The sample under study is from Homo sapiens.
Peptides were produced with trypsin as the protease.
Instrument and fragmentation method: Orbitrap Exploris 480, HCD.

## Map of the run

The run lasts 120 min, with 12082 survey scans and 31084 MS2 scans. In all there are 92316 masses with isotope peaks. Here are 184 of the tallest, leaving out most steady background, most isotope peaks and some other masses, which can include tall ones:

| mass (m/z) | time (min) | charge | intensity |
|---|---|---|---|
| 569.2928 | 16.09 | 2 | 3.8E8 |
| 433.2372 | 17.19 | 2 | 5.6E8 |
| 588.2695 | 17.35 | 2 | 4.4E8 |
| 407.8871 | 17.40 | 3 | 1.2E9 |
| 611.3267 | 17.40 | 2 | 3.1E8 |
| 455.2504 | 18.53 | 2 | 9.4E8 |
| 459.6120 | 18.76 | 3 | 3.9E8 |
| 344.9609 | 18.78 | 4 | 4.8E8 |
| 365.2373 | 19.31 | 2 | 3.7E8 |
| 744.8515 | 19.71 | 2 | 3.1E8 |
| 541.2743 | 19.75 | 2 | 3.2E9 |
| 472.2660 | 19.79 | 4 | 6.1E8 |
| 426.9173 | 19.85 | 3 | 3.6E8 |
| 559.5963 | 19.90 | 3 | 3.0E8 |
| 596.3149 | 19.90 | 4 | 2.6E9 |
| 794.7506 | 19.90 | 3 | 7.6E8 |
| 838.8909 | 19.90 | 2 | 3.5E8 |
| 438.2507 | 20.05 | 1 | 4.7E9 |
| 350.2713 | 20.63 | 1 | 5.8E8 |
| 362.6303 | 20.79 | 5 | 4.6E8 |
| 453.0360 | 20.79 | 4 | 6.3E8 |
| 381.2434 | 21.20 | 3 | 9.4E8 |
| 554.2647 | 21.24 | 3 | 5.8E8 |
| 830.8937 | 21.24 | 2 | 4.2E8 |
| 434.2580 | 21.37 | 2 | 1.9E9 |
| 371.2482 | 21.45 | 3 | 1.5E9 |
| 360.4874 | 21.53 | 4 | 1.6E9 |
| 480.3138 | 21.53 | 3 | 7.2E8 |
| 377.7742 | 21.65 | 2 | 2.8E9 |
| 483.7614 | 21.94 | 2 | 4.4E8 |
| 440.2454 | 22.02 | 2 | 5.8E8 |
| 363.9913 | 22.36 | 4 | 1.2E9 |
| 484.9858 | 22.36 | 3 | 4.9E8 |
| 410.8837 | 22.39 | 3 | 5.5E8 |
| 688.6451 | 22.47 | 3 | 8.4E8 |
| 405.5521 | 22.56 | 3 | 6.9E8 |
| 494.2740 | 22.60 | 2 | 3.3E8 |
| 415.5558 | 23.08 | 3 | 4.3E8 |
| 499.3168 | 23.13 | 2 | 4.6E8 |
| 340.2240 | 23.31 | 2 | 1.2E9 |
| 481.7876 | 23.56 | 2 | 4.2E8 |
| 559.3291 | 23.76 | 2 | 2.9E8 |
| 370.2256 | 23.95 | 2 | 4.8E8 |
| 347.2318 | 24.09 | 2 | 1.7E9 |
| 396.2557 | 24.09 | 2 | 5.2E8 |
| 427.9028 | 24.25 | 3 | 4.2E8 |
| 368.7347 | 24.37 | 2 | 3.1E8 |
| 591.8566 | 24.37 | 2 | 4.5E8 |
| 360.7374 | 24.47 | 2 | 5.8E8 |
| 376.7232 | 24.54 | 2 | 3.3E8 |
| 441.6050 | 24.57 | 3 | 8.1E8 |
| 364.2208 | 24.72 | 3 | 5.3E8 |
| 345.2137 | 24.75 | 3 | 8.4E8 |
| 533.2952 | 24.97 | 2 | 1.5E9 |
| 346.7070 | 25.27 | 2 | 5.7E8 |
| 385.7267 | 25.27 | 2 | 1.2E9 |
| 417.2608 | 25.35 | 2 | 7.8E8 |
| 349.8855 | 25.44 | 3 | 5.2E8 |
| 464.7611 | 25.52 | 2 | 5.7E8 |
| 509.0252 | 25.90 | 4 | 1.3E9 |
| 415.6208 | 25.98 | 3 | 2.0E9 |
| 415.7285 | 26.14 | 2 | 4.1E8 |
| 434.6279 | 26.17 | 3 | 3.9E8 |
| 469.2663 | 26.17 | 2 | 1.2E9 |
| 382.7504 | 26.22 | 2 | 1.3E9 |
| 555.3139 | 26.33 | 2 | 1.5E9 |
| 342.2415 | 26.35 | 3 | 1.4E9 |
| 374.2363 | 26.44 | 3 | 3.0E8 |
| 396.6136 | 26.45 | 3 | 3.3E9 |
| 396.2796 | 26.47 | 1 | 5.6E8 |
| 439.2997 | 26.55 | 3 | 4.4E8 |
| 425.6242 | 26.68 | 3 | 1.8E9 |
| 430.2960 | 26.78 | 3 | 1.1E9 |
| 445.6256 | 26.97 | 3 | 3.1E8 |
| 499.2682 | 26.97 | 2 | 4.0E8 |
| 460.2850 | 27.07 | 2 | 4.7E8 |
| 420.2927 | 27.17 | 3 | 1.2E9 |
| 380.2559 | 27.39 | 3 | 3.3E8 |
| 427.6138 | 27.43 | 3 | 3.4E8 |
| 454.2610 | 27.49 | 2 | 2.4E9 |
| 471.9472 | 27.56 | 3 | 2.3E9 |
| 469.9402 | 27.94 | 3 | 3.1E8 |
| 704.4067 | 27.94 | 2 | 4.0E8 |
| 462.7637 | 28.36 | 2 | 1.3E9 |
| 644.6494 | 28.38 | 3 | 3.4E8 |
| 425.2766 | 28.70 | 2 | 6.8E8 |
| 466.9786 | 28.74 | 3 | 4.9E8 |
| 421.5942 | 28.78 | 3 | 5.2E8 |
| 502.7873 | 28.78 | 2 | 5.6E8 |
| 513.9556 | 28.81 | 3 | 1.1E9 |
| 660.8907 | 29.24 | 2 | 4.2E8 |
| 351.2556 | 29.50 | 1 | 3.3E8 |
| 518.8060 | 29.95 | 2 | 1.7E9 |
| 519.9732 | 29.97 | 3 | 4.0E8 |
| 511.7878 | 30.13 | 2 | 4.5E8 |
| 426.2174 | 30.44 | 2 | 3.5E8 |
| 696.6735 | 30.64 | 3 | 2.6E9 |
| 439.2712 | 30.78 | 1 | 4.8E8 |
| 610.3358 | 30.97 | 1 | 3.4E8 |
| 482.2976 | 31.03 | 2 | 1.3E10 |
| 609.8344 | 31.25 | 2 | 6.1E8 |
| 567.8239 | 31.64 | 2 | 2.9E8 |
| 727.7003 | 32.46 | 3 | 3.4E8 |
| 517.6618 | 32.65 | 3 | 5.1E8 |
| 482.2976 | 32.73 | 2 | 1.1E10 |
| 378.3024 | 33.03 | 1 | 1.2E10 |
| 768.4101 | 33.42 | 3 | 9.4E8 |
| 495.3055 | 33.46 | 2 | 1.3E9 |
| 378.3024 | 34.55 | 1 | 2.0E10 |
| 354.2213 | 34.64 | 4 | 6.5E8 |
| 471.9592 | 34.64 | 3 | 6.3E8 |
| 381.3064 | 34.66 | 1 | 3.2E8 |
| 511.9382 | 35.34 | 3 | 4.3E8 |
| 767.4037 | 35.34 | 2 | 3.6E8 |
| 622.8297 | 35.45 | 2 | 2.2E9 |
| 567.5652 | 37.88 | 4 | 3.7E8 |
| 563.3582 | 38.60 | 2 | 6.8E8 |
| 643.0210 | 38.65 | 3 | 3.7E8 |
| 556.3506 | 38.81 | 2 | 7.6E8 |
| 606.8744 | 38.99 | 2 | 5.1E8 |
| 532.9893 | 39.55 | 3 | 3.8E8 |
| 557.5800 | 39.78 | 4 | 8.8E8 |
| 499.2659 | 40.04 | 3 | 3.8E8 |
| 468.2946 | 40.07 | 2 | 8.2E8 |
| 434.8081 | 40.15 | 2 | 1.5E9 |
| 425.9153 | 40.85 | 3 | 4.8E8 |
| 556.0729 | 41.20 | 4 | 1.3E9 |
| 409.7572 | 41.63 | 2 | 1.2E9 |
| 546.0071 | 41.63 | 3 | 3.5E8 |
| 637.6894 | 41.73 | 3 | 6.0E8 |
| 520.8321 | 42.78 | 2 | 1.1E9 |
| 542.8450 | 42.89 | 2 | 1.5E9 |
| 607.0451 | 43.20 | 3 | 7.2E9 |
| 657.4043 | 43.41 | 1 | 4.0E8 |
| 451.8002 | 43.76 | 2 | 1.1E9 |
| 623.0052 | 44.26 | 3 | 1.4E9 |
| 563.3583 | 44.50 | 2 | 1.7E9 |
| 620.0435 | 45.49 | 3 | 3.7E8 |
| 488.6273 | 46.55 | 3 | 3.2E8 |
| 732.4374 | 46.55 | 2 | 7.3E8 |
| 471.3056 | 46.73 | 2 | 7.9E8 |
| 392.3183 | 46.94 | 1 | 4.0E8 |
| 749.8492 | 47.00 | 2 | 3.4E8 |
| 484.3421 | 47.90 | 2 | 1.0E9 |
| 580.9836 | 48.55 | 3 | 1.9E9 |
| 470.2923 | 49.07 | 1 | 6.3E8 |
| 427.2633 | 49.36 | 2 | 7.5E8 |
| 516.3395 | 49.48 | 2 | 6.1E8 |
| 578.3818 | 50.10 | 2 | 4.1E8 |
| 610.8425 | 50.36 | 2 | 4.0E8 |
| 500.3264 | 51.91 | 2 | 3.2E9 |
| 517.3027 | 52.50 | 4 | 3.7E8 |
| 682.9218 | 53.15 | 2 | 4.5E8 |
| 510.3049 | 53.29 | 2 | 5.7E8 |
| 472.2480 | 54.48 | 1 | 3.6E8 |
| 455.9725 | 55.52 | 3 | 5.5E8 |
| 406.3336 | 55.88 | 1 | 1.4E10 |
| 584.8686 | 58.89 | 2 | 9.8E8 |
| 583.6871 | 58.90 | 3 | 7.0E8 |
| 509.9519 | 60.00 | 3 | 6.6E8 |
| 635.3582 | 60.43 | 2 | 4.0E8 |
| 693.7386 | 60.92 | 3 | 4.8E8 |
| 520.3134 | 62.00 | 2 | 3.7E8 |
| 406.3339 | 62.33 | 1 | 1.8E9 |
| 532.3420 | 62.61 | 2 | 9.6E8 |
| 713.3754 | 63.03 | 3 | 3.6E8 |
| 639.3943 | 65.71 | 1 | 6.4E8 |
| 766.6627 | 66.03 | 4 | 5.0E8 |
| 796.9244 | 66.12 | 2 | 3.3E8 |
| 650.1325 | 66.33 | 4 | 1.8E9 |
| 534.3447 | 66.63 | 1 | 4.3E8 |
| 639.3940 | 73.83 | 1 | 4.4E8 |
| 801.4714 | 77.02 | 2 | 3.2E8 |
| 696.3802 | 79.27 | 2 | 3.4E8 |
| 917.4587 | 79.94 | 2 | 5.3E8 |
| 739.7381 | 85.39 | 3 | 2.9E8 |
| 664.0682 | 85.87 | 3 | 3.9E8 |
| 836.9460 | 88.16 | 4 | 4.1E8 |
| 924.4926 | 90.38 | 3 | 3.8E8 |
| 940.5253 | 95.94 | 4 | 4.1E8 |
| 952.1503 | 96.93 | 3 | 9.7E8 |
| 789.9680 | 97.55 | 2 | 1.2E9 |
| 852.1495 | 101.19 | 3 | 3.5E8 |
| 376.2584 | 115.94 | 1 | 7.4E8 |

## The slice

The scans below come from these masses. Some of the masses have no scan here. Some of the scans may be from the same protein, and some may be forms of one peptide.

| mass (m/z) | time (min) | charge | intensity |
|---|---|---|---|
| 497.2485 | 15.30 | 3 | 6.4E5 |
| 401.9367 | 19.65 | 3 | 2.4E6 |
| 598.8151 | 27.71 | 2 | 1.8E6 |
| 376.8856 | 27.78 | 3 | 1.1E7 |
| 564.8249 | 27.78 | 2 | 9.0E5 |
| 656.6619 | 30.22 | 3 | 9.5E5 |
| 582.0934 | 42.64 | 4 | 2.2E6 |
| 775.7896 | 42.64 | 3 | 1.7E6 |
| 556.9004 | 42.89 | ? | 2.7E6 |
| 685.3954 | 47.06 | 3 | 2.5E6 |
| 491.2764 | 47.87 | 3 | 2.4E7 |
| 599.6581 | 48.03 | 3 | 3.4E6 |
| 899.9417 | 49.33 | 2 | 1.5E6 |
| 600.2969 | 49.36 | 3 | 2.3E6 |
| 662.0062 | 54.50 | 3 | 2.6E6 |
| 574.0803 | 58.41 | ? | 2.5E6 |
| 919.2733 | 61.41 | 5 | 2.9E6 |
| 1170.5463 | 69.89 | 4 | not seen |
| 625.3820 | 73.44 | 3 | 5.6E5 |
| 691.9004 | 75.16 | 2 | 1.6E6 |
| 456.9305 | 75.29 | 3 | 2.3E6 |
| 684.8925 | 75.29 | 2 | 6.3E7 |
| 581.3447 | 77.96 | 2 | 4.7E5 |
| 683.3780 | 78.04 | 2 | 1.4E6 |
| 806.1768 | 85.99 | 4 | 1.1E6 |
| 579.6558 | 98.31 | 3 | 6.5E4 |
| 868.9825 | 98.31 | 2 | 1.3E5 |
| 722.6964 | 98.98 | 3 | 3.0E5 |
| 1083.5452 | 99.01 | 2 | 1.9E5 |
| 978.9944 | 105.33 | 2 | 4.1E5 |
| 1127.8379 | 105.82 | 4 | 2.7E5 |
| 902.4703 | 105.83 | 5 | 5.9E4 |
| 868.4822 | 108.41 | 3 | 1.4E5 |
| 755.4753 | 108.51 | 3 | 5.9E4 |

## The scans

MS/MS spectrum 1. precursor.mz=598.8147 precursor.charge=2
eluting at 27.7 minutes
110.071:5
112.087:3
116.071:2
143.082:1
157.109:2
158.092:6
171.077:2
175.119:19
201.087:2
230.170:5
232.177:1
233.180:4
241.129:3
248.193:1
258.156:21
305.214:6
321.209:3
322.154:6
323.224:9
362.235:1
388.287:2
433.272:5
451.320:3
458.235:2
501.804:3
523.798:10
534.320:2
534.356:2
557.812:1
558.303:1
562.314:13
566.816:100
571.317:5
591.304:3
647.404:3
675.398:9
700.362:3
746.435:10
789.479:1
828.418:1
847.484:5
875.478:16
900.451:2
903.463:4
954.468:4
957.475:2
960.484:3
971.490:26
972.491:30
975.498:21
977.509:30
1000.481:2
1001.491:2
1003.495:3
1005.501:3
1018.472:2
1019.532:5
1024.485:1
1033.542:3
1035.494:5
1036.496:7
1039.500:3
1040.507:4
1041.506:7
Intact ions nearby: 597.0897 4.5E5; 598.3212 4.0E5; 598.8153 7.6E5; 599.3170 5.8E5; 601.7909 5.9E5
Identified fragments: y1 +R (175.12), y2 +M[+15.9949] (322.15), b1 +[+304.2071]-Q (433.27), b2 +E (562.31), b3 +I (675.40), b4 +A (746.44), b5 +E (875.48), y1-H2O (157.11), y1-NH3 (158.09), y2-CH4SO (258.16), y4-CH4SO (458.24), y5-CH4SO (571.32), y6-CH4SO (700.36), a2 (534.32), a3 (647.40), a5 (847.48), precursor-CH4SO++ (566.82), imm R-NH3 (112.09), cleaved tag (305.21)
Peptide: [+304.2071]-QEIAEM[+15.9949]R
Match probability: 0.99

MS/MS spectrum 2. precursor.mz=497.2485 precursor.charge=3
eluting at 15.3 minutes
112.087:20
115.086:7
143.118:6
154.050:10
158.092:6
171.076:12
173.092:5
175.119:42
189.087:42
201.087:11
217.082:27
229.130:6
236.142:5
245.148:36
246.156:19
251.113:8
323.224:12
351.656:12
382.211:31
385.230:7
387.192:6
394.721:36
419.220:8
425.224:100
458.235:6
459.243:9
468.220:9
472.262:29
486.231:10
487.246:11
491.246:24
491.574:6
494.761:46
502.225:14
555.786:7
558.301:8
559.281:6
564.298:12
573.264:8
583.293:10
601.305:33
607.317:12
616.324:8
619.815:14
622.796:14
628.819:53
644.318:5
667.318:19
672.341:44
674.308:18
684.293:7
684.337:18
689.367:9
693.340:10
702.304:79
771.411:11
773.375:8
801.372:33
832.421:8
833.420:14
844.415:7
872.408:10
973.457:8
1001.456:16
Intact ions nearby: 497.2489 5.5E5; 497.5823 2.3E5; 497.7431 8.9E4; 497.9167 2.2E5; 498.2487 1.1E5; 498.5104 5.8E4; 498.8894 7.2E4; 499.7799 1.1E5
Identified fragments: y1 +R (175.12), y2 +A (246.16), y4++ +SR (245.15), y6 +AE (689.37), y7++ +V (394.72), y8++ +E (459.24), y9++ +A (494.76), y10+++ +R (382.21), y11+++ +E (425.22), b2 +SE (217.08), b4 +ER (502.23), b5 +A (573.26), b6 +E (702.30), b6++ (351.66), b7 +V (801.37), b8 +A (872.41), b9 +E (1001.46), b11++ +SR (622.80), y1-NH3 (158.09), y2-NH3 (229.13), y3-NH3 (385.23), y4-NH3 (472.26), y4-H2O++ (236.14), y5-NH3 (601.31), y6-NH3 (672.34), y7-NH3 (771.41), y10-NH3++ (564.30), y11-NH3++ (628.82), y12-NH3++ (693.34), b6-H2O (684.29), a2 (189.09), a6 (674.31), a7 (773.38), a8 (844.42), a9 (973.46), precursor-H2O+++ (491.25), precursor-NH3+++ (491.57), int(AE-CO) (173.09), int(AE) (201.09), int(EERA) (486.23), imm R-NH3 (112.09)
Peptide: SEERAEVAESRAR
Match probability: 0.99

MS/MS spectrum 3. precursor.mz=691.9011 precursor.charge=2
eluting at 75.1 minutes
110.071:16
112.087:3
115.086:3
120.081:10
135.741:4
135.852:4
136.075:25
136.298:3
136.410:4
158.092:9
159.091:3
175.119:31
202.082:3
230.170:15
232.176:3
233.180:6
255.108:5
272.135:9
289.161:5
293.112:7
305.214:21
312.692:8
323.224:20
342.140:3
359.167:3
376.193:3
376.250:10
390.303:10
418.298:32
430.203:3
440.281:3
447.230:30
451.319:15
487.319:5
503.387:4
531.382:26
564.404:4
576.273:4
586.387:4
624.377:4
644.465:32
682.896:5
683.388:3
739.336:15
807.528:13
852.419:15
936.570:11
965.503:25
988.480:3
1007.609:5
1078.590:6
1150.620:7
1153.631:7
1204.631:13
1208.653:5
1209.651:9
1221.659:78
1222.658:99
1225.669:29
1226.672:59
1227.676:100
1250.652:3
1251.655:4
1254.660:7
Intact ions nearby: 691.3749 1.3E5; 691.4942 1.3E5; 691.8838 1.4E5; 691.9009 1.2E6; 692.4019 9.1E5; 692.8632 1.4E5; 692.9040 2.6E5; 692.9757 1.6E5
Identified fragments: nothing assigned
Peptide: none found

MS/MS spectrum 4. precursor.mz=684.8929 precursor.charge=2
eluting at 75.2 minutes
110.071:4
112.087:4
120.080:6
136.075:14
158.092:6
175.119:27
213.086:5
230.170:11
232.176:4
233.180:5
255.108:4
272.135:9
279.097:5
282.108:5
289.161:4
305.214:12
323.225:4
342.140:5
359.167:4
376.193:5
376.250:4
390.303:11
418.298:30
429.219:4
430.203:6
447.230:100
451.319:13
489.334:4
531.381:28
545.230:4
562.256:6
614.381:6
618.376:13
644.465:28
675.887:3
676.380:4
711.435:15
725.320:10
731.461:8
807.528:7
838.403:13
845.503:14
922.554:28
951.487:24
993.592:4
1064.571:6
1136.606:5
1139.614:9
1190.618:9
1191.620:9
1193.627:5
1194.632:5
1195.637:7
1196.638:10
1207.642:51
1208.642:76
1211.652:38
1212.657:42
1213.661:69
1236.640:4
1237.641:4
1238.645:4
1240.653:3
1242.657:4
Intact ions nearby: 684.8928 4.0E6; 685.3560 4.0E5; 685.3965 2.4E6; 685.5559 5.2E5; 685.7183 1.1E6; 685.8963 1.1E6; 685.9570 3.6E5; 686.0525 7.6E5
Identified fragments: y1 +R (175.12), y2 +N (289.16), y3 +S (376.19), y4 +A (447.23), y5 +D (562.26), y6 +Y (725.32), y7 +I (838.40), y8 +L (951.49), b1 +[+304.2071]-L (418.30), b2 +L (531.38), b3 +I (644.47), b4 +Y (807.53), b5 +D (922.55), b6 +A (993.59), y1-NH3 (158.09), y2-NH3 (272.14), y3-NH3 (359.17), y4-H2O (429.22), y4-NH3 (430.20), y5-NH3 (545.23), a1 (390.30), precursor-H2O++ (675.89), precursor-NH3++ (676.38), int(YD) (279.10), imm R-NH3 (112.09), imm Y (136.08), cleaved tag (305.21)
Peptide: [+304.2071]-LLIYDASNR
Match probability: 0.99

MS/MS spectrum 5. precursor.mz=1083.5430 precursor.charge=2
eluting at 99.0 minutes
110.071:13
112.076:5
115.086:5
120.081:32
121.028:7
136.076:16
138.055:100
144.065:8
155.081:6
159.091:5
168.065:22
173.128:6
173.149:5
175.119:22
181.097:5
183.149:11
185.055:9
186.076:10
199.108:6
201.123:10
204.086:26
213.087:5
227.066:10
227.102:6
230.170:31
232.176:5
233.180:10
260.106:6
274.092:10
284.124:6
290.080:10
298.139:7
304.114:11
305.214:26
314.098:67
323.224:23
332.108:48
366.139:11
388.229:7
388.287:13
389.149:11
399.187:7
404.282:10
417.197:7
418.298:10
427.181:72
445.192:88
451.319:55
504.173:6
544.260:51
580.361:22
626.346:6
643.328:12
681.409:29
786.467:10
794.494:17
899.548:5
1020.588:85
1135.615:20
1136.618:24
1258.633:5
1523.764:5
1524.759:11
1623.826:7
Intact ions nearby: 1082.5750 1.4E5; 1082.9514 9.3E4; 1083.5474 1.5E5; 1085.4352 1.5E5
Identified fragments: y1 +K[+304.2071] (451.32), y2 +E (580.36), y3 +T (681.41), y4 +L (794.49), y6 +PE (1020.59), y7 +D (1135.62), y10 +C[+57.0215]EV (1523.76), b3 +[+42.0106]-SDS (332.11), b4 +L (445.19), b5 +V (544.26), b6 +V (643.33), b2-H2O (227.07), b3-H2O (314.10), b4-H2O (427.18), a3 (304.11), a4 (417.20), int(SL-CO) (173.13), int(PE-CO) (199.11), int(SL) (201.12), int(DP) (213.09), int(PE) (227.10), int(VC[+57.0215]) (260.11), int(C[+57.0215]E) (290.08), int(VC[+57.0215]E) (389.15), int(C[+57.0215]EVD) (504.17), cleaved tag (305.21), y7 isotope (1136.62)
Peptide: [+42.0106]-SDSLVVC[+57.0215]EVDPELTEK[+304.2071]
Match probability: 0.99

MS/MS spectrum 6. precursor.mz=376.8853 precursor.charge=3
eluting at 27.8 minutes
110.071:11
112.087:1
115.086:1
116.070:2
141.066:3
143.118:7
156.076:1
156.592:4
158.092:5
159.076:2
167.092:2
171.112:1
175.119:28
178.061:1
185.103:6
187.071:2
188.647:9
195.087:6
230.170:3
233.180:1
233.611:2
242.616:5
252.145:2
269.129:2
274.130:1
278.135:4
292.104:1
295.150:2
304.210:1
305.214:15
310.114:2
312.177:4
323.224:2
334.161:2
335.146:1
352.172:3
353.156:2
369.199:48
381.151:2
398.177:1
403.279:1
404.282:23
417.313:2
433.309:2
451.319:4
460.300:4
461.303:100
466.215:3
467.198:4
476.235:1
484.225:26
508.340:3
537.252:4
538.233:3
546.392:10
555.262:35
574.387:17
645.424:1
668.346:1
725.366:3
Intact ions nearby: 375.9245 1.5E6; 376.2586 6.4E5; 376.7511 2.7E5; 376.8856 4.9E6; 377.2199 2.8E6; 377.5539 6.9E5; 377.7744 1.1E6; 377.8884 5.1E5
Identified fragments: y1 +R (175.12), y2 +H (312.18), y2++ (156.59), y3 +G (369.20), y3++ (185.10), y4 +D (484.23), y4++ (242.62), y5 +A (555.26), y5++ (278.14), y6 +I (668.35), y7 +G (725.37), b1 +[+304.2071]-V (404.28), b2 +G (461.30), b3 +I (574.39), b4 +A (645.42), y1-NH3 (158.09), y2-NH3 (295.15), y3-NH3 (352.17), y4-H2O (466.22), y4-NH3 (467.20), y4-H2O++ (233.61), y5-H2O (537.25), y5-NH3 (538.23), y5-H2O++ (269.13), a2 (433.31), a3 (546.39), int(GI-CO) (143.12), int(AD-CO) (159.08), int(GH-CO) (167.09), int(GI) (171.11), int(AD) (187.07), int(GH) (195.09), int(DGH) (310.11), int(ADGH) (381.15), imm H (110.07), imm R-NH3 (112.09), cleaved tag (305.21)
Peptide: [+304.2071]-VGIADGHR
Match probability: 0.99

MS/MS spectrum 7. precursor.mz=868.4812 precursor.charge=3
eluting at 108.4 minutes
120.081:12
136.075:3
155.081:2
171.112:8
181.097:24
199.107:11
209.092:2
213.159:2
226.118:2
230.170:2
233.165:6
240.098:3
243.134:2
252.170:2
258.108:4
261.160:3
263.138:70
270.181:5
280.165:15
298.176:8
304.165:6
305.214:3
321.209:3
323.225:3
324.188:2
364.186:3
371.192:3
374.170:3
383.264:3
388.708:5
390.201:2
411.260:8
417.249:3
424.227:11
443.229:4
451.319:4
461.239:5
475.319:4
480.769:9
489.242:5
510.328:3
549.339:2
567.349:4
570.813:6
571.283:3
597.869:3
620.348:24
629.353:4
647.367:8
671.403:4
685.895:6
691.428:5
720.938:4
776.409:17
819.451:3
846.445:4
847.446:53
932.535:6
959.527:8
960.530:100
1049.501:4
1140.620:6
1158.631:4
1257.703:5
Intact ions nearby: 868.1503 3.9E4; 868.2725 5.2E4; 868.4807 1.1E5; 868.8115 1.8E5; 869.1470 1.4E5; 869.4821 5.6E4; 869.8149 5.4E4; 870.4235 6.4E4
Identified fragments: y2 +PF (263.14), y3 +T (364.19), y4 +P (461.24), b2 +[+304.2071]-GI (475.32), b4 +GD (647.37), b5 +E (776.41), b6 +A (847.45), b7 +L (960.53), b9 +PT (1158.63), b10 +V (1257.70), y4-H2O (443.23), y5-H2O (571.28), b4-H2O (629.35), b9-H2O (1140.62), a6 (819.45), a7 (932.54), int(IG) (171.11), int(PT-H2O) (181.10), int(PT) (199.11), int(VL) (213.16), int(QP) (226.12), int(FI-CO) (233.17), int(EQ-H2O) (240.10), int(IE) (243.13), int(EQ) (258.11), int(FI) (261.16), int(LVG) (270.18), int(PTV-H2O) (280.17), int(PTV) (298.18), int(GVF) (304.17), int(IEQ) (371.19), int(FIE) (390.20), int(LPTV) (411.26), int(GVFI) (417.25), int(PTVLV) (510.33), int(PTVLVG) (567.35), imm F (120.08), cleaved tag (305.21)
Peptide: [+304.2071]-GIGDEALPTVLVGVFIEQPTPF
Match probability: 0.90

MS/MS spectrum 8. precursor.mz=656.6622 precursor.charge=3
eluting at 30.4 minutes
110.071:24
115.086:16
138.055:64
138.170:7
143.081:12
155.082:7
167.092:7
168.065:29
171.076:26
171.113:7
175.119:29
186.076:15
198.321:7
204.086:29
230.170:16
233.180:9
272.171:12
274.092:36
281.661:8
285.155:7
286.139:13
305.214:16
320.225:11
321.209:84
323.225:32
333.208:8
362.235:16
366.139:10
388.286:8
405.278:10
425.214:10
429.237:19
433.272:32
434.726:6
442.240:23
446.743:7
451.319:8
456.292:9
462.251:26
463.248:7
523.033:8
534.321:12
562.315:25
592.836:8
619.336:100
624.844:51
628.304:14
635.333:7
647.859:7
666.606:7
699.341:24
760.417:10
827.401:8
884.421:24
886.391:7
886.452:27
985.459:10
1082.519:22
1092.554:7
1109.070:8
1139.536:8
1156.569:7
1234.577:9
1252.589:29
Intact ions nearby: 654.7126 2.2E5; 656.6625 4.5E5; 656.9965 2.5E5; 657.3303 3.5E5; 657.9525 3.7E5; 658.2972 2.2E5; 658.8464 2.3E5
Identified fragments: y1 +R (175.12), y2 +P (272.17), y4 +P[+15.9949]G (442.24), y6 +GE (628.30), y7 +A (699.34), y8 +Q (827.40), y9 +G (884.42), y10 +T (985.46), y11 +P (1082.52), y12 +G (1139.54), y13 +P[+15.9949] (1252.59), b1 +[+304.2071]-G (362.24), b2 +A (433.27), b3 +E (562.32), b4 +G (619.34), b7 +PP[+15.9949]G (886.45), y4-NH3 (425.21), y13-H2O (1234.58), a2 (405.28), a3 (534.32), cleaved tag (305.21)
Peptide: [+304.2071]-GAEGPP[+15.9949]GPTGQAGEP[+15.9949]GPR
Match probability: 0.75

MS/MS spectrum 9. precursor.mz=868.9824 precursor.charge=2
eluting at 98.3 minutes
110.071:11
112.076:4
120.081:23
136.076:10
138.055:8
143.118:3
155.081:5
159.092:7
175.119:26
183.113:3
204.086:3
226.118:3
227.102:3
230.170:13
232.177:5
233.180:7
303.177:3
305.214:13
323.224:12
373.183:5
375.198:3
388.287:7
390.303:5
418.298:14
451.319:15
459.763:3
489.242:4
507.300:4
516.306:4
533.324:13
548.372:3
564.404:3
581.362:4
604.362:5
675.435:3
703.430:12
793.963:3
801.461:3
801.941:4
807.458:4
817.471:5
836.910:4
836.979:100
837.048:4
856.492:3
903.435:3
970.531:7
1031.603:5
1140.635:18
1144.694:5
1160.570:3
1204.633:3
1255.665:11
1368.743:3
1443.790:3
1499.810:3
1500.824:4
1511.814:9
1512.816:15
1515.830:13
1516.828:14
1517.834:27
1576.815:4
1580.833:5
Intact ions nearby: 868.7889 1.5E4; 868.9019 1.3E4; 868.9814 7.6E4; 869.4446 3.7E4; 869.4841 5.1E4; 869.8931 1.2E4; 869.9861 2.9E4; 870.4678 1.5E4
Identified fragments: y1 +R (175.12), y3 +AE (375.20), y11 (1204.63), b1 +[+304.2071]-L (418.30), b2 +D (533.32), b3 +A (604.36), b4 +V (703.43), b5 +N (817.47), b7 +TL (1031.60), b8 +L (1144.69), y8-CH4SO (856.49), y9-CH4SO (970.53), y11-CH4SO (1140.64), y12-CH4SO (1255.67), a1 (390.30), a4 (675.44), precursor-CH4SO++ (836.98), cleaved tag (305.21)
Peptide: [+304.2071]-LDAVNTLLAM[+15.9949]AER
Match probability: 0.99

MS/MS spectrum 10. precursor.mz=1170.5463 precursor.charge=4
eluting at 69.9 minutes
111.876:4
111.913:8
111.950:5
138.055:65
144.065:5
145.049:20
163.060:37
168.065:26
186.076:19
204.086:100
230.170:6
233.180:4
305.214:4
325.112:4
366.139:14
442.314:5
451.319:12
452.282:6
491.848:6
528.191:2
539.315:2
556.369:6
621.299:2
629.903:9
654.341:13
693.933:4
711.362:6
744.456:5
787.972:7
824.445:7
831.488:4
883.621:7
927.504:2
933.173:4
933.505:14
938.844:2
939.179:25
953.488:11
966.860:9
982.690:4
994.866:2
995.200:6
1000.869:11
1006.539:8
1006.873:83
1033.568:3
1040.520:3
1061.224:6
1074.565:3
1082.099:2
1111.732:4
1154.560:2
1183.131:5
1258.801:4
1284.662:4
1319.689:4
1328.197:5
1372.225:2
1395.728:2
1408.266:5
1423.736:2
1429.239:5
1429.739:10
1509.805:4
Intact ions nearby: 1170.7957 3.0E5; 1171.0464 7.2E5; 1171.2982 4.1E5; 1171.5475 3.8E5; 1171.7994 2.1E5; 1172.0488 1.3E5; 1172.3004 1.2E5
Identified fragments: nothing assigned
Peptide: no confident match

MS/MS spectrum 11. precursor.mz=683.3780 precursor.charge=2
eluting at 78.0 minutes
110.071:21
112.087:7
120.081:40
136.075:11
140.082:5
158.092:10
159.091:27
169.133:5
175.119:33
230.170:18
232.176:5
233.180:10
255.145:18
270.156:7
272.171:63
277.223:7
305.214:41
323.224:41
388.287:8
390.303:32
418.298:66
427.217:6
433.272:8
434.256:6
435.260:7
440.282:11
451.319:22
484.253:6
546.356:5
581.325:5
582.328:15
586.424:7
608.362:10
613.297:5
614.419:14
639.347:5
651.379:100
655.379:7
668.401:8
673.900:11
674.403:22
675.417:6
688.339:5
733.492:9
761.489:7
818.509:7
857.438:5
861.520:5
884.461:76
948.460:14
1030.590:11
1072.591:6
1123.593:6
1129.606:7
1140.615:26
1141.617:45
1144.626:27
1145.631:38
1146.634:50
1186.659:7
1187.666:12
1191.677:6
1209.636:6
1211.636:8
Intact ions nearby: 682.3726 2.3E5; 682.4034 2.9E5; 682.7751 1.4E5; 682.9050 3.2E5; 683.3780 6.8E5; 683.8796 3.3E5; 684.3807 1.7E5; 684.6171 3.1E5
Identified fragments: y1 +R (175.12), y2 +P (272.17), y8 (948.46), b1 +[+304.2071]-L (418.30), b3 +PV (614.42), b4 +F (761.49), b5 +G (818.51), y1-NH3 (158.09), y2-NH3 (255.15), y4-CH4SO (484.25), y6-CH4SO (688.34), y8-CH4SO (884.46), b7-CH4SO (1030.59), a1 (390.30), a3 (586.42), a4 (733.49), precursor-CH4SO++ (651.38), imm R-NH3 (112.09), imm F (120.08), cleaved tag (305.21)
Peptide: [+304.2071]-LPVFGM[+15.9949]EPR
Match probability: 0.99

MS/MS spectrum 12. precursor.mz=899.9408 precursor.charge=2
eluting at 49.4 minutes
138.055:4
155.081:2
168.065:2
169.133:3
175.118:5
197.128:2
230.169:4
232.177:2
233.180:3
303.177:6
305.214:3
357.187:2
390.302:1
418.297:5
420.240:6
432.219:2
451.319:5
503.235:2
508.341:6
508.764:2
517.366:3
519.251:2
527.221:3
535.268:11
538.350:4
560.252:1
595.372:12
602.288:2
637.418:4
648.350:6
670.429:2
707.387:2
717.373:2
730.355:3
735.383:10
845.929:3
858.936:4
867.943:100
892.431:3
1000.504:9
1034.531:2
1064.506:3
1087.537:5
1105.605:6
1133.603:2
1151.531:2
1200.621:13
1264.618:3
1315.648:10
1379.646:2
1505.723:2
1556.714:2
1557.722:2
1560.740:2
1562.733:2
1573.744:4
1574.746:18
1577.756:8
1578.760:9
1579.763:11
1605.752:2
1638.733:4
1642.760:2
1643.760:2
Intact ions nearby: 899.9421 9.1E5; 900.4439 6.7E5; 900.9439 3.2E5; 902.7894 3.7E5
Identified fragments: y1 +R (175.12), y3 +GA (303.18), y4 +E (432.22), y5 +S (519.25), y10 (1064.51), y11 +S (1151.53), y12 +L (1264.62), y13 +D (1379.65), b1 +[+304.2071]-N[+0.9840] (420.24), b2 +D (535.27), b3 +L (648.35), b4 +S (735.38), b7 +PTT (1034.53), b8 +V (1133.60), y6-CH4SO (602.29), y10-CH4SO (1000.50), y11-CH4SO (1087.54), y12-CH4SO (1200.62), y13-CH4SO (1315.65), b4-H2O (717.37), a4 (707.39), a8 (1105.61), precursor-CH4SO++ (867.94), cleaved tag (305.21)
Peptide: [+304.2071]-N[+0.9840]DLSPTTVM[+15.9949]SEGAR
Match probability: 0.99

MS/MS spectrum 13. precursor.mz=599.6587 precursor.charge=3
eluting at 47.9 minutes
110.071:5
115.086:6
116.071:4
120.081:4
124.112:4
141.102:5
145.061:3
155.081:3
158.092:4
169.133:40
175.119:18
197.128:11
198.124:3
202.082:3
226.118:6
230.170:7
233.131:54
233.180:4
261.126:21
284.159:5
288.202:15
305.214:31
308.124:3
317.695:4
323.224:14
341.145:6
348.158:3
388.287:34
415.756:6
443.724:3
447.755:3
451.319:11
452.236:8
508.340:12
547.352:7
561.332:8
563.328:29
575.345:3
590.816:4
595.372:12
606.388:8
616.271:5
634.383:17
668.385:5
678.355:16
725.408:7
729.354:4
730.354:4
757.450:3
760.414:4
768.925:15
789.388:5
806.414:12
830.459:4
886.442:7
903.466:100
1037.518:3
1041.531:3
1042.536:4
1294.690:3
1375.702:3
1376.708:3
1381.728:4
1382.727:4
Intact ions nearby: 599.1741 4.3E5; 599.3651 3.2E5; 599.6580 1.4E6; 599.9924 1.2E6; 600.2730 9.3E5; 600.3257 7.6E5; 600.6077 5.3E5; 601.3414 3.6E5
Identified fragments: y1 +R (175.12), y2 +I (288.20), y4 +FQ (563.33), y5 +D (678.36), y6 +Q (806.41), y7 +P (903.47), y7++ (452.24), y8++ +K[+304.2071] (668.39), y9++ +N (725.41), y10++ +S (768.93), b2 +M[+15.9949]L (261.13), b3 +S (348.16), b5++ +NK[+304.2071] (447.76), y1-NH3 (158.09), y6-NH3 (789.39), y7-NH3 (886.44), y7-NH3++ (443.72), y10-NH3++ (760.41), b2-CH4SO (197.13), b3-CH4SO (284.16), a2 (233.13), int(PQ-CO) (198.12), int(SN) (202.08), int(PQ) (226.12), int(PQD) (341.15), int(NK[+304.2071]) (547.35), int(PQDFQ) (616.27), int(SNK[+304.2071]) (634.38), int(PQDFQI) (729.35), imm F (120.08), cleaved tag (305.21)
Peptide: M[+15.9949]LSNK[+304.2071]PQDFQIR
Match probability: 0.99

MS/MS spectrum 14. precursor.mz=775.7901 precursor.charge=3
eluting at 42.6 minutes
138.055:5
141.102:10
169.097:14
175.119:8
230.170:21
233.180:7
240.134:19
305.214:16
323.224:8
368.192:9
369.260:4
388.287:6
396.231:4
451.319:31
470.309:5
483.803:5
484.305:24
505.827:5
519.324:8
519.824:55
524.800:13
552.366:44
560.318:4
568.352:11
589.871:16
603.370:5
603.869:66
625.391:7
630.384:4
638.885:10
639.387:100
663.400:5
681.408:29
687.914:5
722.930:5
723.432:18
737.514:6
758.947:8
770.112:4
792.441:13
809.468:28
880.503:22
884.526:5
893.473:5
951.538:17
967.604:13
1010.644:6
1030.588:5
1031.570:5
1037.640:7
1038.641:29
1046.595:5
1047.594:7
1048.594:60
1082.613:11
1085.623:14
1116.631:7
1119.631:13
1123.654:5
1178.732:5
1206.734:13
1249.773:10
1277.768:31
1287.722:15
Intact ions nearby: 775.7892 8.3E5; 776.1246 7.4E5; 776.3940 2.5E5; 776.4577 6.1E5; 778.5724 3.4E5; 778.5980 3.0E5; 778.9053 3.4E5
Identified fragments: y1 +K[+304.2071] (451.32), y2 +T (552.37), y3 +E (681.41), y4 +Q (809.47), y5 +A (880.50), y6 +A (951.54), y7 +P (1048.59), y7++ (524.80), y8 +A (1119.63), y8++ (560.32), y10 +PA (1287.72), b1 +[+304.2071]-K[+304.2071] (737.51), b1++ (369.26), b3 +TE (967.60), b3++ (484.31), b4 +A (1038.64), b4++ (519.82), b5++ +P (568.35), b6 +A (1206.73), b6++ (603.87), b7 +A (1277.77), b7++ (639.39), b8++ +P (687.91), b9++ +A (723.43), b10++ +A (758.95), y3-H2O (663.40), y4-NH3 (792.44), y4-H2O++ (396.23), y7-H2O (1030.59), y7-NH3 (1031.57), b7-H2O++ (630.38), a4 (1010.64), a6 (1178.73), a7 (1249.77), precursor-NH3+++ (770.11), int(AP-CO) (141.10), int(AP) (169.10), int(APA) (240.13), int(PAAQ) (368.19), cleaved tag (305.21)
Peptide: [+304.2071]-K[+304.2071]TEAPAAPAAQETK[+304.2071]
Match probability: 0.99

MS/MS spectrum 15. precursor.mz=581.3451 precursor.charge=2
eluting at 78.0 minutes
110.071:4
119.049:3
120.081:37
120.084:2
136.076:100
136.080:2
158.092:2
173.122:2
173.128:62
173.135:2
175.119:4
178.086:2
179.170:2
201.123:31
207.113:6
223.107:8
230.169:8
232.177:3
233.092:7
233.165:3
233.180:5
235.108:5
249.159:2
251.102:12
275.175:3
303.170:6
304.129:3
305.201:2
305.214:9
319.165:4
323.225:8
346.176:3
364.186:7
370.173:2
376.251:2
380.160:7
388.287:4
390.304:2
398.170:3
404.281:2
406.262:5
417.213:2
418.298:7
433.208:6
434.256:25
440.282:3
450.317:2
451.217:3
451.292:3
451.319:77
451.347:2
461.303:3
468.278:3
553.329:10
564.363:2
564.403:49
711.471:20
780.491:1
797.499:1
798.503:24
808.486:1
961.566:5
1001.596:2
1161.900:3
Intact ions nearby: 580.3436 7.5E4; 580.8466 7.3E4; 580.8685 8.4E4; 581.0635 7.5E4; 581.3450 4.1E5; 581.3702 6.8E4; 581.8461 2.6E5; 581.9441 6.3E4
Identified fragments: y1 +K[+304.2071] (451.32), y2 +I (564.40), y3 +F (711.47), y4 +S (798.50), y5 +Y (961.57), b2 +SL (201.12), b3 +Y (364.19), b4 +S (451.22), y4-H2O (780.49), b3-H2O (346.18), b4-H2O (433.21), a2 (173.13), int(SF-CO) (207.11), int(YS-CO) (223.11), int(YS-H2O) (233.09), int(SF) (235.11), int(YS) (251.10), int(YSF-H2O) (380.16), int(YSF) (398.17), imm F (120.08), imm Y (136.08), cleaved tag (305.21)
Peptide: SLYSFIK[+304.2071]
Match probability: 0.98

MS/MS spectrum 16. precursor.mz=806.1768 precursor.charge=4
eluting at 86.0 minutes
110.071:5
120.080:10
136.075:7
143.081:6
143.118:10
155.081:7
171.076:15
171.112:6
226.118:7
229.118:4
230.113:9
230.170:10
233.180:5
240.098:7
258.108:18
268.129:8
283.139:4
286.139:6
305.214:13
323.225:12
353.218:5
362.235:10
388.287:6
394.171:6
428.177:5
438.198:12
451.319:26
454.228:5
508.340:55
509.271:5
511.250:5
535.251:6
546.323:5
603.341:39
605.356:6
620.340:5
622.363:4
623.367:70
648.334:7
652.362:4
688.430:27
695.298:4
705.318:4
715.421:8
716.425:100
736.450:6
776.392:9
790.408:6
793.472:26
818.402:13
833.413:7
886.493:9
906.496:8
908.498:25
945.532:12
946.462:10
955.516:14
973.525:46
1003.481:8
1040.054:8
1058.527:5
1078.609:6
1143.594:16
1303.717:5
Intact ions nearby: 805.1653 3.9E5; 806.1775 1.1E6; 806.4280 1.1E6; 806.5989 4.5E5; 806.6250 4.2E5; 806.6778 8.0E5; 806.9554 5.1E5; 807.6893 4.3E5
Identified fragments: y1 +K[+304.2071] (451.32), y2 +G (508.34), y3 +D (623.37), y4 +L (736.45), y5 +G (793.47), y6 +D (908.50), y8 +GL (1078.61), y11 +GPA (1303.72), y11++ (652.36), y16++ (906.50), y19++ +PP[+15.9949]G (1040.05), b1 +[+304.2071]-G (362.24), b3 +PS (546.32), b4 +G (603.34), b5 +L (716.43), b7 +P[+15.9949]G (886.49), b8 +S (973.53), b10 +P[+15.9949]G (1143.59), y3-H2O (605.36), b8-H2O (955.52), a5 (688.43), a8 (945.53), int(P[+15.9949]G-CO) (143.08), int(GL-CO) (143.12), int(GP) (155.08), int(P[+15.9949]G) (171.08), int(GL) (171.11), int(GPA) (226.12), int(LD) (229.12), int(P[+15.9949]GS-H2O) (240.10), int(P[+15.9949]GS) (258.11), int(P[+15.9949]GP) (268.13), int(QGP) (283.14), int(GLD) (286.14), int(P[+15.9949]GSP[+15.9949]G) (428.18), int(P[+15.9949]GPP[+15.9949]G) (438.20), int(PAGLD) (454.23), int(PP[+15.9949]GIQ) (509.27), int(PAGLDG) (511.25), int(P[+15.9949]GPP[+15.9949]GP) (535.25), cleaved tag (305.21)
Peptide: [+304.2071]-GPSGLP[+15.9949]GSP[+15.9949]GPP[+15.9949]GPP[+15.9949]GIQGPAGLDGLDGK[+304.2071]
Match probability: 0.65

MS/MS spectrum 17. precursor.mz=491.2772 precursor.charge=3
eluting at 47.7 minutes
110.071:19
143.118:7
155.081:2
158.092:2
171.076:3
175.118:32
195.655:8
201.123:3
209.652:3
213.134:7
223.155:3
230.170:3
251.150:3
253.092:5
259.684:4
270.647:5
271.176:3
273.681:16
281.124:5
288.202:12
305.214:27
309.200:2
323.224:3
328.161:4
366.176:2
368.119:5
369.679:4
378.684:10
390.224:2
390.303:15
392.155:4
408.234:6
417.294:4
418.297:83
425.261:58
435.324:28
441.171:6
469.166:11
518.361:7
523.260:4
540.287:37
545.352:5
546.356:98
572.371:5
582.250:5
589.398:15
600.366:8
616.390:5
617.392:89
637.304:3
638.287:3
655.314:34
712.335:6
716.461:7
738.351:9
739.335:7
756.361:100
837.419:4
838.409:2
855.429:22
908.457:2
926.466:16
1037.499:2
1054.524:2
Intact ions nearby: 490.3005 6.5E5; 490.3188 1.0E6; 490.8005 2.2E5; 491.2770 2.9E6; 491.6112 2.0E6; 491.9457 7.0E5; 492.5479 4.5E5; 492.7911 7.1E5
Identified fragments: y1 +R (175.12), y2 +I (288.20), y3 +H (425.26), y3++ (213.13), y4 +D (540.29), y4++ (270.65), y5 +D (655.31), y5++ (328.16), y6 +T (756.36), y6++ (378.68), y7 +V (855.43), y8 +A (926.47), y9 +Q (1054.52), b1 +[+304.2071]-L (418.30), b2 +Q (546.36), b3 +A (617.39), b4 +V (716.46), y1-NH3 (158.09), y2-NH3 (271.18), y3-NH3 (408.23), y4-NH3 (523.26), y5-H2O (637.30), y5-NH3 (638.29), y6-H2O (738.35), y6-NH3 (739.34), y6-H2O++ (369.68), y7-H2O (837.42), y7-NH3 (838.41), y8-H2O (908.46), y9-NH3 (1037.50), b3-NH3 (600.37), a1 (390.30), a2 (518.36), a3 (589.40), int(VT) (201.12), int(HI-CO) (223.16), int(HI) (251.15), int(DH) (253.09), int(DHI) (366.18), int(DDH) (368.12), int(TDDH) (469.17), imm H (110.07), cleaved tag (305.21)
Peptide: [+304.2071]-LQAVTDDHIR
Match probability: 0.99

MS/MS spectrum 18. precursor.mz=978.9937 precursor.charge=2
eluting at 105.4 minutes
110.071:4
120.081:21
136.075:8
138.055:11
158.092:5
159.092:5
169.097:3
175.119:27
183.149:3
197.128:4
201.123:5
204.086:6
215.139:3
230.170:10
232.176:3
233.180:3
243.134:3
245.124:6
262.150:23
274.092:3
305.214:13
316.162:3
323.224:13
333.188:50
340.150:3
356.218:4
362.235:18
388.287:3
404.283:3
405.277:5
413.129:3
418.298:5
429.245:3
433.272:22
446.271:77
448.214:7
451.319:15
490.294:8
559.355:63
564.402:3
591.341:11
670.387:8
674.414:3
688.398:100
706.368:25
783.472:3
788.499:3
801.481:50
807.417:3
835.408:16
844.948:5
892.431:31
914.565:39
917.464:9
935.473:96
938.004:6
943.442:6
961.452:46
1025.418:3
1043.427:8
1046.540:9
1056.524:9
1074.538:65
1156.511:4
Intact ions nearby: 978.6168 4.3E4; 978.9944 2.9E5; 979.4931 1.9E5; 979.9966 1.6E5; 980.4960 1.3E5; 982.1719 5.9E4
Identified fragments: y1 +R (175.12), y2 +S (262.15), y3 +A (333.19), y4 +L (446.27), y5 +I (559.36), y6 +E (688.40), y7 +I (801.48), y8 +L (914.57), b1 +[+304.2071]-G (362.24), b2 +A (433.27), b3 +G (490.29), b4 +T (591.34), b5 +D (706.37), b6 +E (835.41), b7 +G (892.43), b8 +C[+47.9847] (1043.43), b9 +L (1156.51), y1-NH3 (158.09), y2-NH3 (245.12), y3-NH3 (316.16), y4-NH3 (429.25), y6-H2O (670.39), y7-H2O (783.47), b8-H2O (1025.42), a2 (405.28), a6 (807.42), int(IE-CO) (215.14), int(IE) (243.13), int(LIE) (356.22), cleaved tag (305.21)
Peptide: [+304.2071]-GAGTDEGC[+47.9847]LIEILASR
Match probability: 0.90

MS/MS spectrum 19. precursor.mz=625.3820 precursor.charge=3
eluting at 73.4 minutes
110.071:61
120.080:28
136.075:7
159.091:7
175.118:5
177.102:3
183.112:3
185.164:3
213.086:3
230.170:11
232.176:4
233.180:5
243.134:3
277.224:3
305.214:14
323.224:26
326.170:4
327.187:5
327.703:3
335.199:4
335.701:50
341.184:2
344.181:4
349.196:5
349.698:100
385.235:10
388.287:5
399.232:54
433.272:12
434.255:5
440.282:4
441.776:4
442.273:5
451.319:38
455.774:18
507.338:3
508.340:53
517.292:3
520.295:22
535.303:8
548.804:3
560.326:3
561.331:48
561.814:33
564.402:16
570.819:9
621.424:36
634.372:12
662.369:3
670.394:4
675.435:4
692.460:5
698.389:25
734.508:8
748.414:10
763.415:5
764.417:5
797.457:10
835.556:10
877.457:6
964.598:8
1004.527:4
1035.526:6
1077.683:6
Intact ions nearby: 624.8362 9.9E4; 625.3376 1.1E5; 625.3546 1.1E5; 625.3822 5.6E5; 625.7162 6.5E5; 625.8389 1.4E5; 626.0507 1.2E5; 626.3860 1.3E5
Identified fragments: y1 +K[+304.2071] (451.32), y2 +G (508.34), y3 +I (621.42), y4 +L (734.51), y5 +T (835.56), y6 +E (964.60), y7 +I (1077.68), b1 +[+304.2071]-Q (433.27), b2 +Q (561.33), b3 +H (698.39), b3++ (349.70), b4 +V (797.46), b4++ (399.23), b5++ +I (455.77), b6++ +E (520.30), b7++ +T (570.82), b3-NH3++ (341.18), b7-H2O++ (561.81), a3 (670.39), int(IE) (243.13), int(IET-H2O) (326.17), int(IET) (344.18), imm H (110.07), cleaved tag (305.21)
Peptide: [+304.2071]-QQHVIETLIGK[+304.2071]
Match probability: 0.99

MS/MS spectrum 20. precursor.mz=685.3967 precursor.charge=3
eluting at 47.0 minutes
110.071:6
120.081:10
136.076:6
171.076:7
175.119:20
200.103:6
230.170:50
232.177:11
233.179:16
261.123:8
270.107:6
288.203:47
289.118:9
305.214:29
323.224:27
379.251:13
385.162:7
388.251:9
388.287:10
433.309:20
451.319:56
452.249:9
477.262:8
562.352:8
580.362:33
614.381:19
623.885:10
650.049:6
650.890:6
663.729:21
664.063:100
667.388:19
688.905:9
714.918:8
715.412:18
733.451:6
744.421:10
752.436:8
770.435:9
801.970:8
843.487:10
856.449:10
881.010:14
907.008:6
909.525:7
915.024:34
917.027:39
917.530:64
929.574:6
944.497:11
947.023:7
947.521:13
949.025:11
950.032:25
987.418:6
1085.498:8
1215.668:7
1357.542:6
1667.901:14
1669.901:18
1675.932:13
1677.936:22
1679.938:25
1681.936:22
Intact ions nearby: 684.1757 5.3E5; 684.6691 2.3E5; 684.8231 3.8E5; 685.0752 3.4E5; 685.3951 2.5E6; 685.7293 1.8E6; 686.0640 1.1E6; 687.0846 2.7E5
Identified fragments: y1 +K[+304.2071] (451.32), y2 +Y (614.38), y5++ +AEK[+304.2071] (623.89), y7++ +QE (752.44), y8++ +V (801.97), b1 +[+304.2071]-M[+15.9949] (452.25), y1-H2O (433.31), b4-CH4SO (744.42), b6-CH4SO (944.50), precursor-CH4SO+++ (664.06), imm Y (136.08), cleaved tag (305.21)
Peptide: [+304.2071]-M[+15.9949]VQEAEK[+304.2071]YK[+304.2071]
Match probability: 0.90

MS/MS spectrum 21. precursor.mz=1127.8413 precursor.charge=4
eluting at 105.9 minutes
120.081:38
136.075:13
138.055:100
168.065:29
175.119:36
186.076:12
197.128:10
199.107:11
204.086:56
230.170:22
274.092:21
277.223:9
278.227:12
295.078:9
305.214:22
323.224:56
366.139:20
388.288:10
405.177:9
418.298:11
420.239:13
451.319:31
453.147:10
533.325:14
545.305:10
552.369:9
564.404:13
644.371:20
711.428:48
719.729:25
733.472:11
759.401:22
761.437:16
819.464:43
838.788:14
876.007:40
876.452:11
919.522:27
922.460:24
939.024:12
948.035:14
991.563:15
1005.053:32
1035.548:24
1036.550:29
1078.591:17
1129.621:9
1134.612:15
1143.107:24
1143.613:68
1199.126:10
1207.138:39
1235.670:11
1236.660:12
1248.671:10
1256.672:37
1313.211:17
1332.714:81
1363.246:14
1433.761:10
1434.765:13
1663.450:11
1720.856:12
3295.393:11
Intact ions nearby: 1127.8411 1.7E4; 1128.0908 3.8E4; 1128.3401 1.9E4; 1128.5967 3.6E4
Identified fragments: y1 +R (175.12), y4 +QEL (545.31), y5 +V (644.37), y6 +D (759.40), y7 +Y (922.46), y8 +L (1035.55), y9 +V (1134.61), y10 +T (1235.67), y11 +P (1332.71), y12 +T (1433.76), b1 +[+304.2071]-D (420.24), b2 +L (533.33), b4 +ID (761.44), b5 +D (876.45), b7++ +LK[+304.2071] (711.43), b9++ +SE (819.46), b10++ +L (876.01), b11++ +S (919.52), b12++ +G (948.04), b13++ +N (1005.05), b14++ +F (1078.59), b15++ +E (1143.11), b16++ +Q (1207.14), b17++ +V (1256.67), b18++ +I (1313.21), y15-CH4SO (1720.86), b12-H2O++ (939.02), int(TP) (199.11), int(M[+15.9949]M[+15.9949]) (295.08), int(FEQ) (405.18), int(GM[+15.9949]M[+15.9949]T) (453.15), imm F (120.08), imm Y (136.08), cleaved tag (305.21), y8 isotope (1036.55), y12 isotope (1434.77)
Peptide: [+304.2071]-DLIDDLK[+304.2071]SELSGNFEQVIVGM[+15.9949]M[+15.9949]TPTVLYDVQELR
Match probability: 0.99

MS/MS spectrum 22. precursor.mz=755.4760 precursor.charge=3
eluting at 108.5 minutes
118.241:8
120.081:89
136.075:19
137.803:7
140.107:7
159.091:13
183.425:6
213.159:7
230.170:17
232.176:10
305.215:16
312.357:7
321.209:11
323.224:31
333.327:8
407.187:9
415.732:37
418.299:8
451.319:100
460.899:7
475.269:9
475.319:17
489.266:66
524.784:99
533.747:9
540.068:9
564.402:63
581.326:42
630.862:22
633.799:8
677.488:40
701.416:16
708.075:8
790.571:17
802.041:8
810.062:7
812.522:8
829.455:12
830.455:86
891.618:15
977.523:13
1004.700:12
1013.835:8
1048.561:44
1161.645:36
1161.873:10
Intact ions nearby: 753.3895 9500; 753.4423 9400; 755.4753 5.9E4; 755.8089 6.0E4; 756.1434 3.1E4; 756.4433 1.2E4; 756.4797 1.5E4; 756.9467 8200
Identified fragments: y1 +K[+304.2071] (451.32), y2 +L (564.40), y3 +L (677.49), y4 +L (790.57), y5 +T (891.62), y6 +L (1004.70), b2 +[+304.2071]-GL (475.32), b4 +PE (701.42), b5 +E (830.46), b6 +F (977.52), b7 +A (1048.56), b8 +L (1161.65), int(LV) (213.16), imm F (120.08), cleaved tag (305.22)
Peptide: [+304.2071]-GLPEEFALVLTLLLK[+304.2071]
Match probability: 0.99

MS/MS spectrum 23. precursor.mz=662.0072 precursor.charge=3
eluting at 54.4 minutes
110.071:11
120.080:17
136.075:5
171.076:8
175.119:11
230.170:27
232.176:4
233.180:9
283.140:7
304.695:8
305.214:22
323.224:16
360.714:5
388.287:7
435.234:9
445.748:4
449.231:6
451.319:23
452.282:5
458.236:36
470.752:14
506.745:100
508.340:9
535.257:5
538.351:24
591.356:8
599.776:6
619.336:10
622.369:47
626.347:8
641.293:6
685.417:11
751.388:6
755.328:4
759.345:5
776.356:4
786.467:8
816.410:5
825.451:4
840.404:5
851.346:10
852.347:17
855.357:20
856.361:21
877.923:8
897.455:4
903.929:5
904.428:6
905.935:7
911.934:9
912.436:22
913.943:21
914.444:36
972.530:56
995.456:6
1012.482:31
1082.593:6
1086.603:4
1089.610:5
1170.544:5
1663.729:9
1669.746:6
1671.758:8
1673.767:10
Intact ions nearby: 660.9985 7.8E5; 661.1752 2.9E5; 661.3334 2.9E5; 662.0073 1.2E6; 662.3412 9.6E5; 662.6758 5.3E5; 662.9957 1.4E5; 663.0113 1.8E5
Identified fragments: y1 +K[+304.2071] (451.32), y2 +S (538.35), y3 +F (685.42), y4 +T (786.47), y6 +GE (972.53), b1 +[+304.2071]-F (452.28), b2++ +R (304.70), b4 +C[+57.0215]E (897.46), b4++ (449.23), b5 +D (1012.48), b5++ (506.75), b6++ +G (535.26), b7++ +E (599.78), b2-NH3 (591.36), b3-NH3 (751.39), b5-NH3 (995.46), b8-H2O++ (641.29), imm F (120.08), cleaved tag (305.21)
Peptide: [+304.2071]-FRC[+57.0215]EDGETFSK[+304.2071]
Match probability: 0.99

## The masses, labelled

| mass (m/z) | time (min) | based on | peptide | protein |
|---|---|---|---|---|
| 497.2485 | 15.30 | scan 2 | SEERAEVAESRAR | TPM2 (or a close relative) |
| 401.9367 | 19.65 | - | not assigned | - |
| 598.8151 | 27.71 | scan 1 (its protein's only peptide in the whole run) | [+304.2071]-QEIAEM[+15.9949]R | NCF4 (rests on one peptide) |
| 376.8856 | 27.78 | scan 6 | [+304.2071]-VGIADGHR | PFKP |
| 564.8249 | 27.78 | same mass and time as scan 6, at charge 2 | [+304.2071]-VGIADGHR | PFKP |
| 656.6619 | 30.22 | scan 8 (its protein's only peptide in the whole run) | [+304.2071]-GAEGPP[+15.9949]GPTGQAGEP[+15.9949]GPR (uncertain) | COL5A3, if the peptide is right (rests on one peptide) |
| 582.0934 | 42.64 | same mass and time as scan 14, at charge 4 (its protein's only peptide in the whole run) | [+304.2071]-K[+304.2071]TEAPAAPAAQETK[+304.2071] | BASP1 (rests on one peptide) |
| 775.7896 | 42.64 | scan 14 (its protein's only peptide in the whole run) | [+304.2071]-K[+304.2071]TEAPAAPAAQETK[+304.2071] | BASP1 (rests on one peptide) |
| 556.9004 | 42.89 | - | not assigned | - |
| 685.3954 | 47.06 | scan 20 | [+304.2071]-M[+15.9949]VQEAEK[+304.2071]YK[+304.2071] | HSPA8 (or a close relative) |
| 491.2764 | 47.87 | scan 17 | [+304.2071]-LQAVTDDHIR | BLVRB |
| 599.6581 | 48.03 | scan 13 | M[+15.9949]LSNK[+304.2071]PQDFQIR | MYOF |
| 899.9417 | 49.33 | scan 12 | [+304.2071]-N[+0.9840]DLSPTTVM[+15.9949]SEGAR | BLVRB |
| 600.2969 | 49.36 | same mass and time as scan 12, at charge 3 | [+304.2071]-N[+0.9840]DLSPTTVM[+15.9949]SEGAR | BLVRB |
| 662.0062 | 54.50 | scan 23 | [+304.2071]-FRC[+57.0215]EDGETFSK[+304.2071] | CCN1 |
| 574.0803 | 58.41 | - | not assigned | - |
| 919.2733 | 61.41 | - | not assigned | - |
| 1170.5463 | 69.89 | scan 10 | not assigned | - |
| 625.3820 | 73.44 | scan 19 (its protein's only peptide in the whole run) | [+304.2071]-QQHVIETLIGK[+304.2071] | CCT5 (rests on one peptide) |
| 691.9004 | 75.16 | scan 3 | not assigned | - |
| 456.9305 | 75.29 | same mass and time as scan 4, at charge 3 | [+304.2071]-LLIYDASNR | IGKV3D-11 (or a close relative) |
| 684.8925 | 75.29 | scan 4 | [+304.2071]-LLIYDASNR | IGKV3D-11 (or a close relative) |
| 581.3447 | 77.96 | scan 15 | SLYSFIK[+304.2071] | ANXA4 |
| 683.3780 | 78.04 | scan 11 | [+304.2071]-LPVFGM[+15.9949]EPR | CCN1 |
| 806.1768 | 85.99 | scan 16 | [+304.2071]-GPSGLP[+15.9949]GSP[+15.9949]GPP[+15.9949]GPP[+15.9949]GIQGPAGLDGLDGK[+304.2071] (uncertain) | COL16A1, if the peptide is right |
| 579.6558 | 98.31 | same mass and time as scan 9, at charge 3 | [+304.2071]-LDAVNTLLAM[+15.9949]AER | MYOF |
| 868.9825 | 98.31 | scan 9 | [+304.2071]-LDAVNTLLAM[+15.9949]AER | MYOF |
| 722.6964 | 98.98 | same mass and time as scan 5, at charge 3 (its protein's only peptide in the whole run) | [+42.0106]-SDSLVVC[+57.0215]EVDPELTEK[+304.2071] | GMFG (rests on one peptide) |
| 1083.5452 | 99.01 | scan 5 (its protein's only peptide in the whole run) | [+42.0106]-SDSLVVC[+57.0215]EVDPELTEK[+304.2071] | GMFG (rests on one peptide) |
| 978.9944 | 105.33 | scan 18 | [+304.2071]-GAGTDEGC[+47.9847]LIEILASR | ANXA4 |
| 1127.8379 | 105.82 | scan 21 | [+304.2071]-DLIDDLK[+304.2071]SELSGNFEQVIVGM[+15.9949]M[+15.9949]TPTVLYDVQELR | ANXA4 |
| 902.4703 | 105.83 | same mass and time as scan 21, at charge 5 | [+304.2071]-DLIDDLK[+304.2071]SELSGNFEQVIVGM[+15.9949]M[+15.9949]TPTVLYDVQELR | ANXA4 |
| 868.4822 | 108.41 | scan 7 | [+304.2071]-GIGDEALPTVLVGVFIEQPTPF | PLOD1 |
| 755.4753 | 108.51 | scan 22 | [+304.2071]-GLPEEFALVLTLLLK[+304.2071] | COL16A1 |

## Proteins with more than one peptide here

- Scans 9 and 13: 2 peptides of Myoferlin (MYOF, Q9NZM1). These scans cover residues 191-202 and 654-666 of its 2061 residues.
- Scans 11 and 23: 2 peptides of CCN family member 1 (CCN1, O00622). These scans cover residues 210-218 and 335-345 of its 381 residues.
- Scans 12 and 17: 2 peptides of Flavin reductase (NADPH) (BLVRB, P30043). These scans cover residues 79-92 and 125-134 of its 206 residues.
- Scans 15, 18 and 21: 3 peptides of Annexin A4 (ANXA4, P09525). These scans cover residues 63-96, 101-116 and 294-300 of its 319 residues.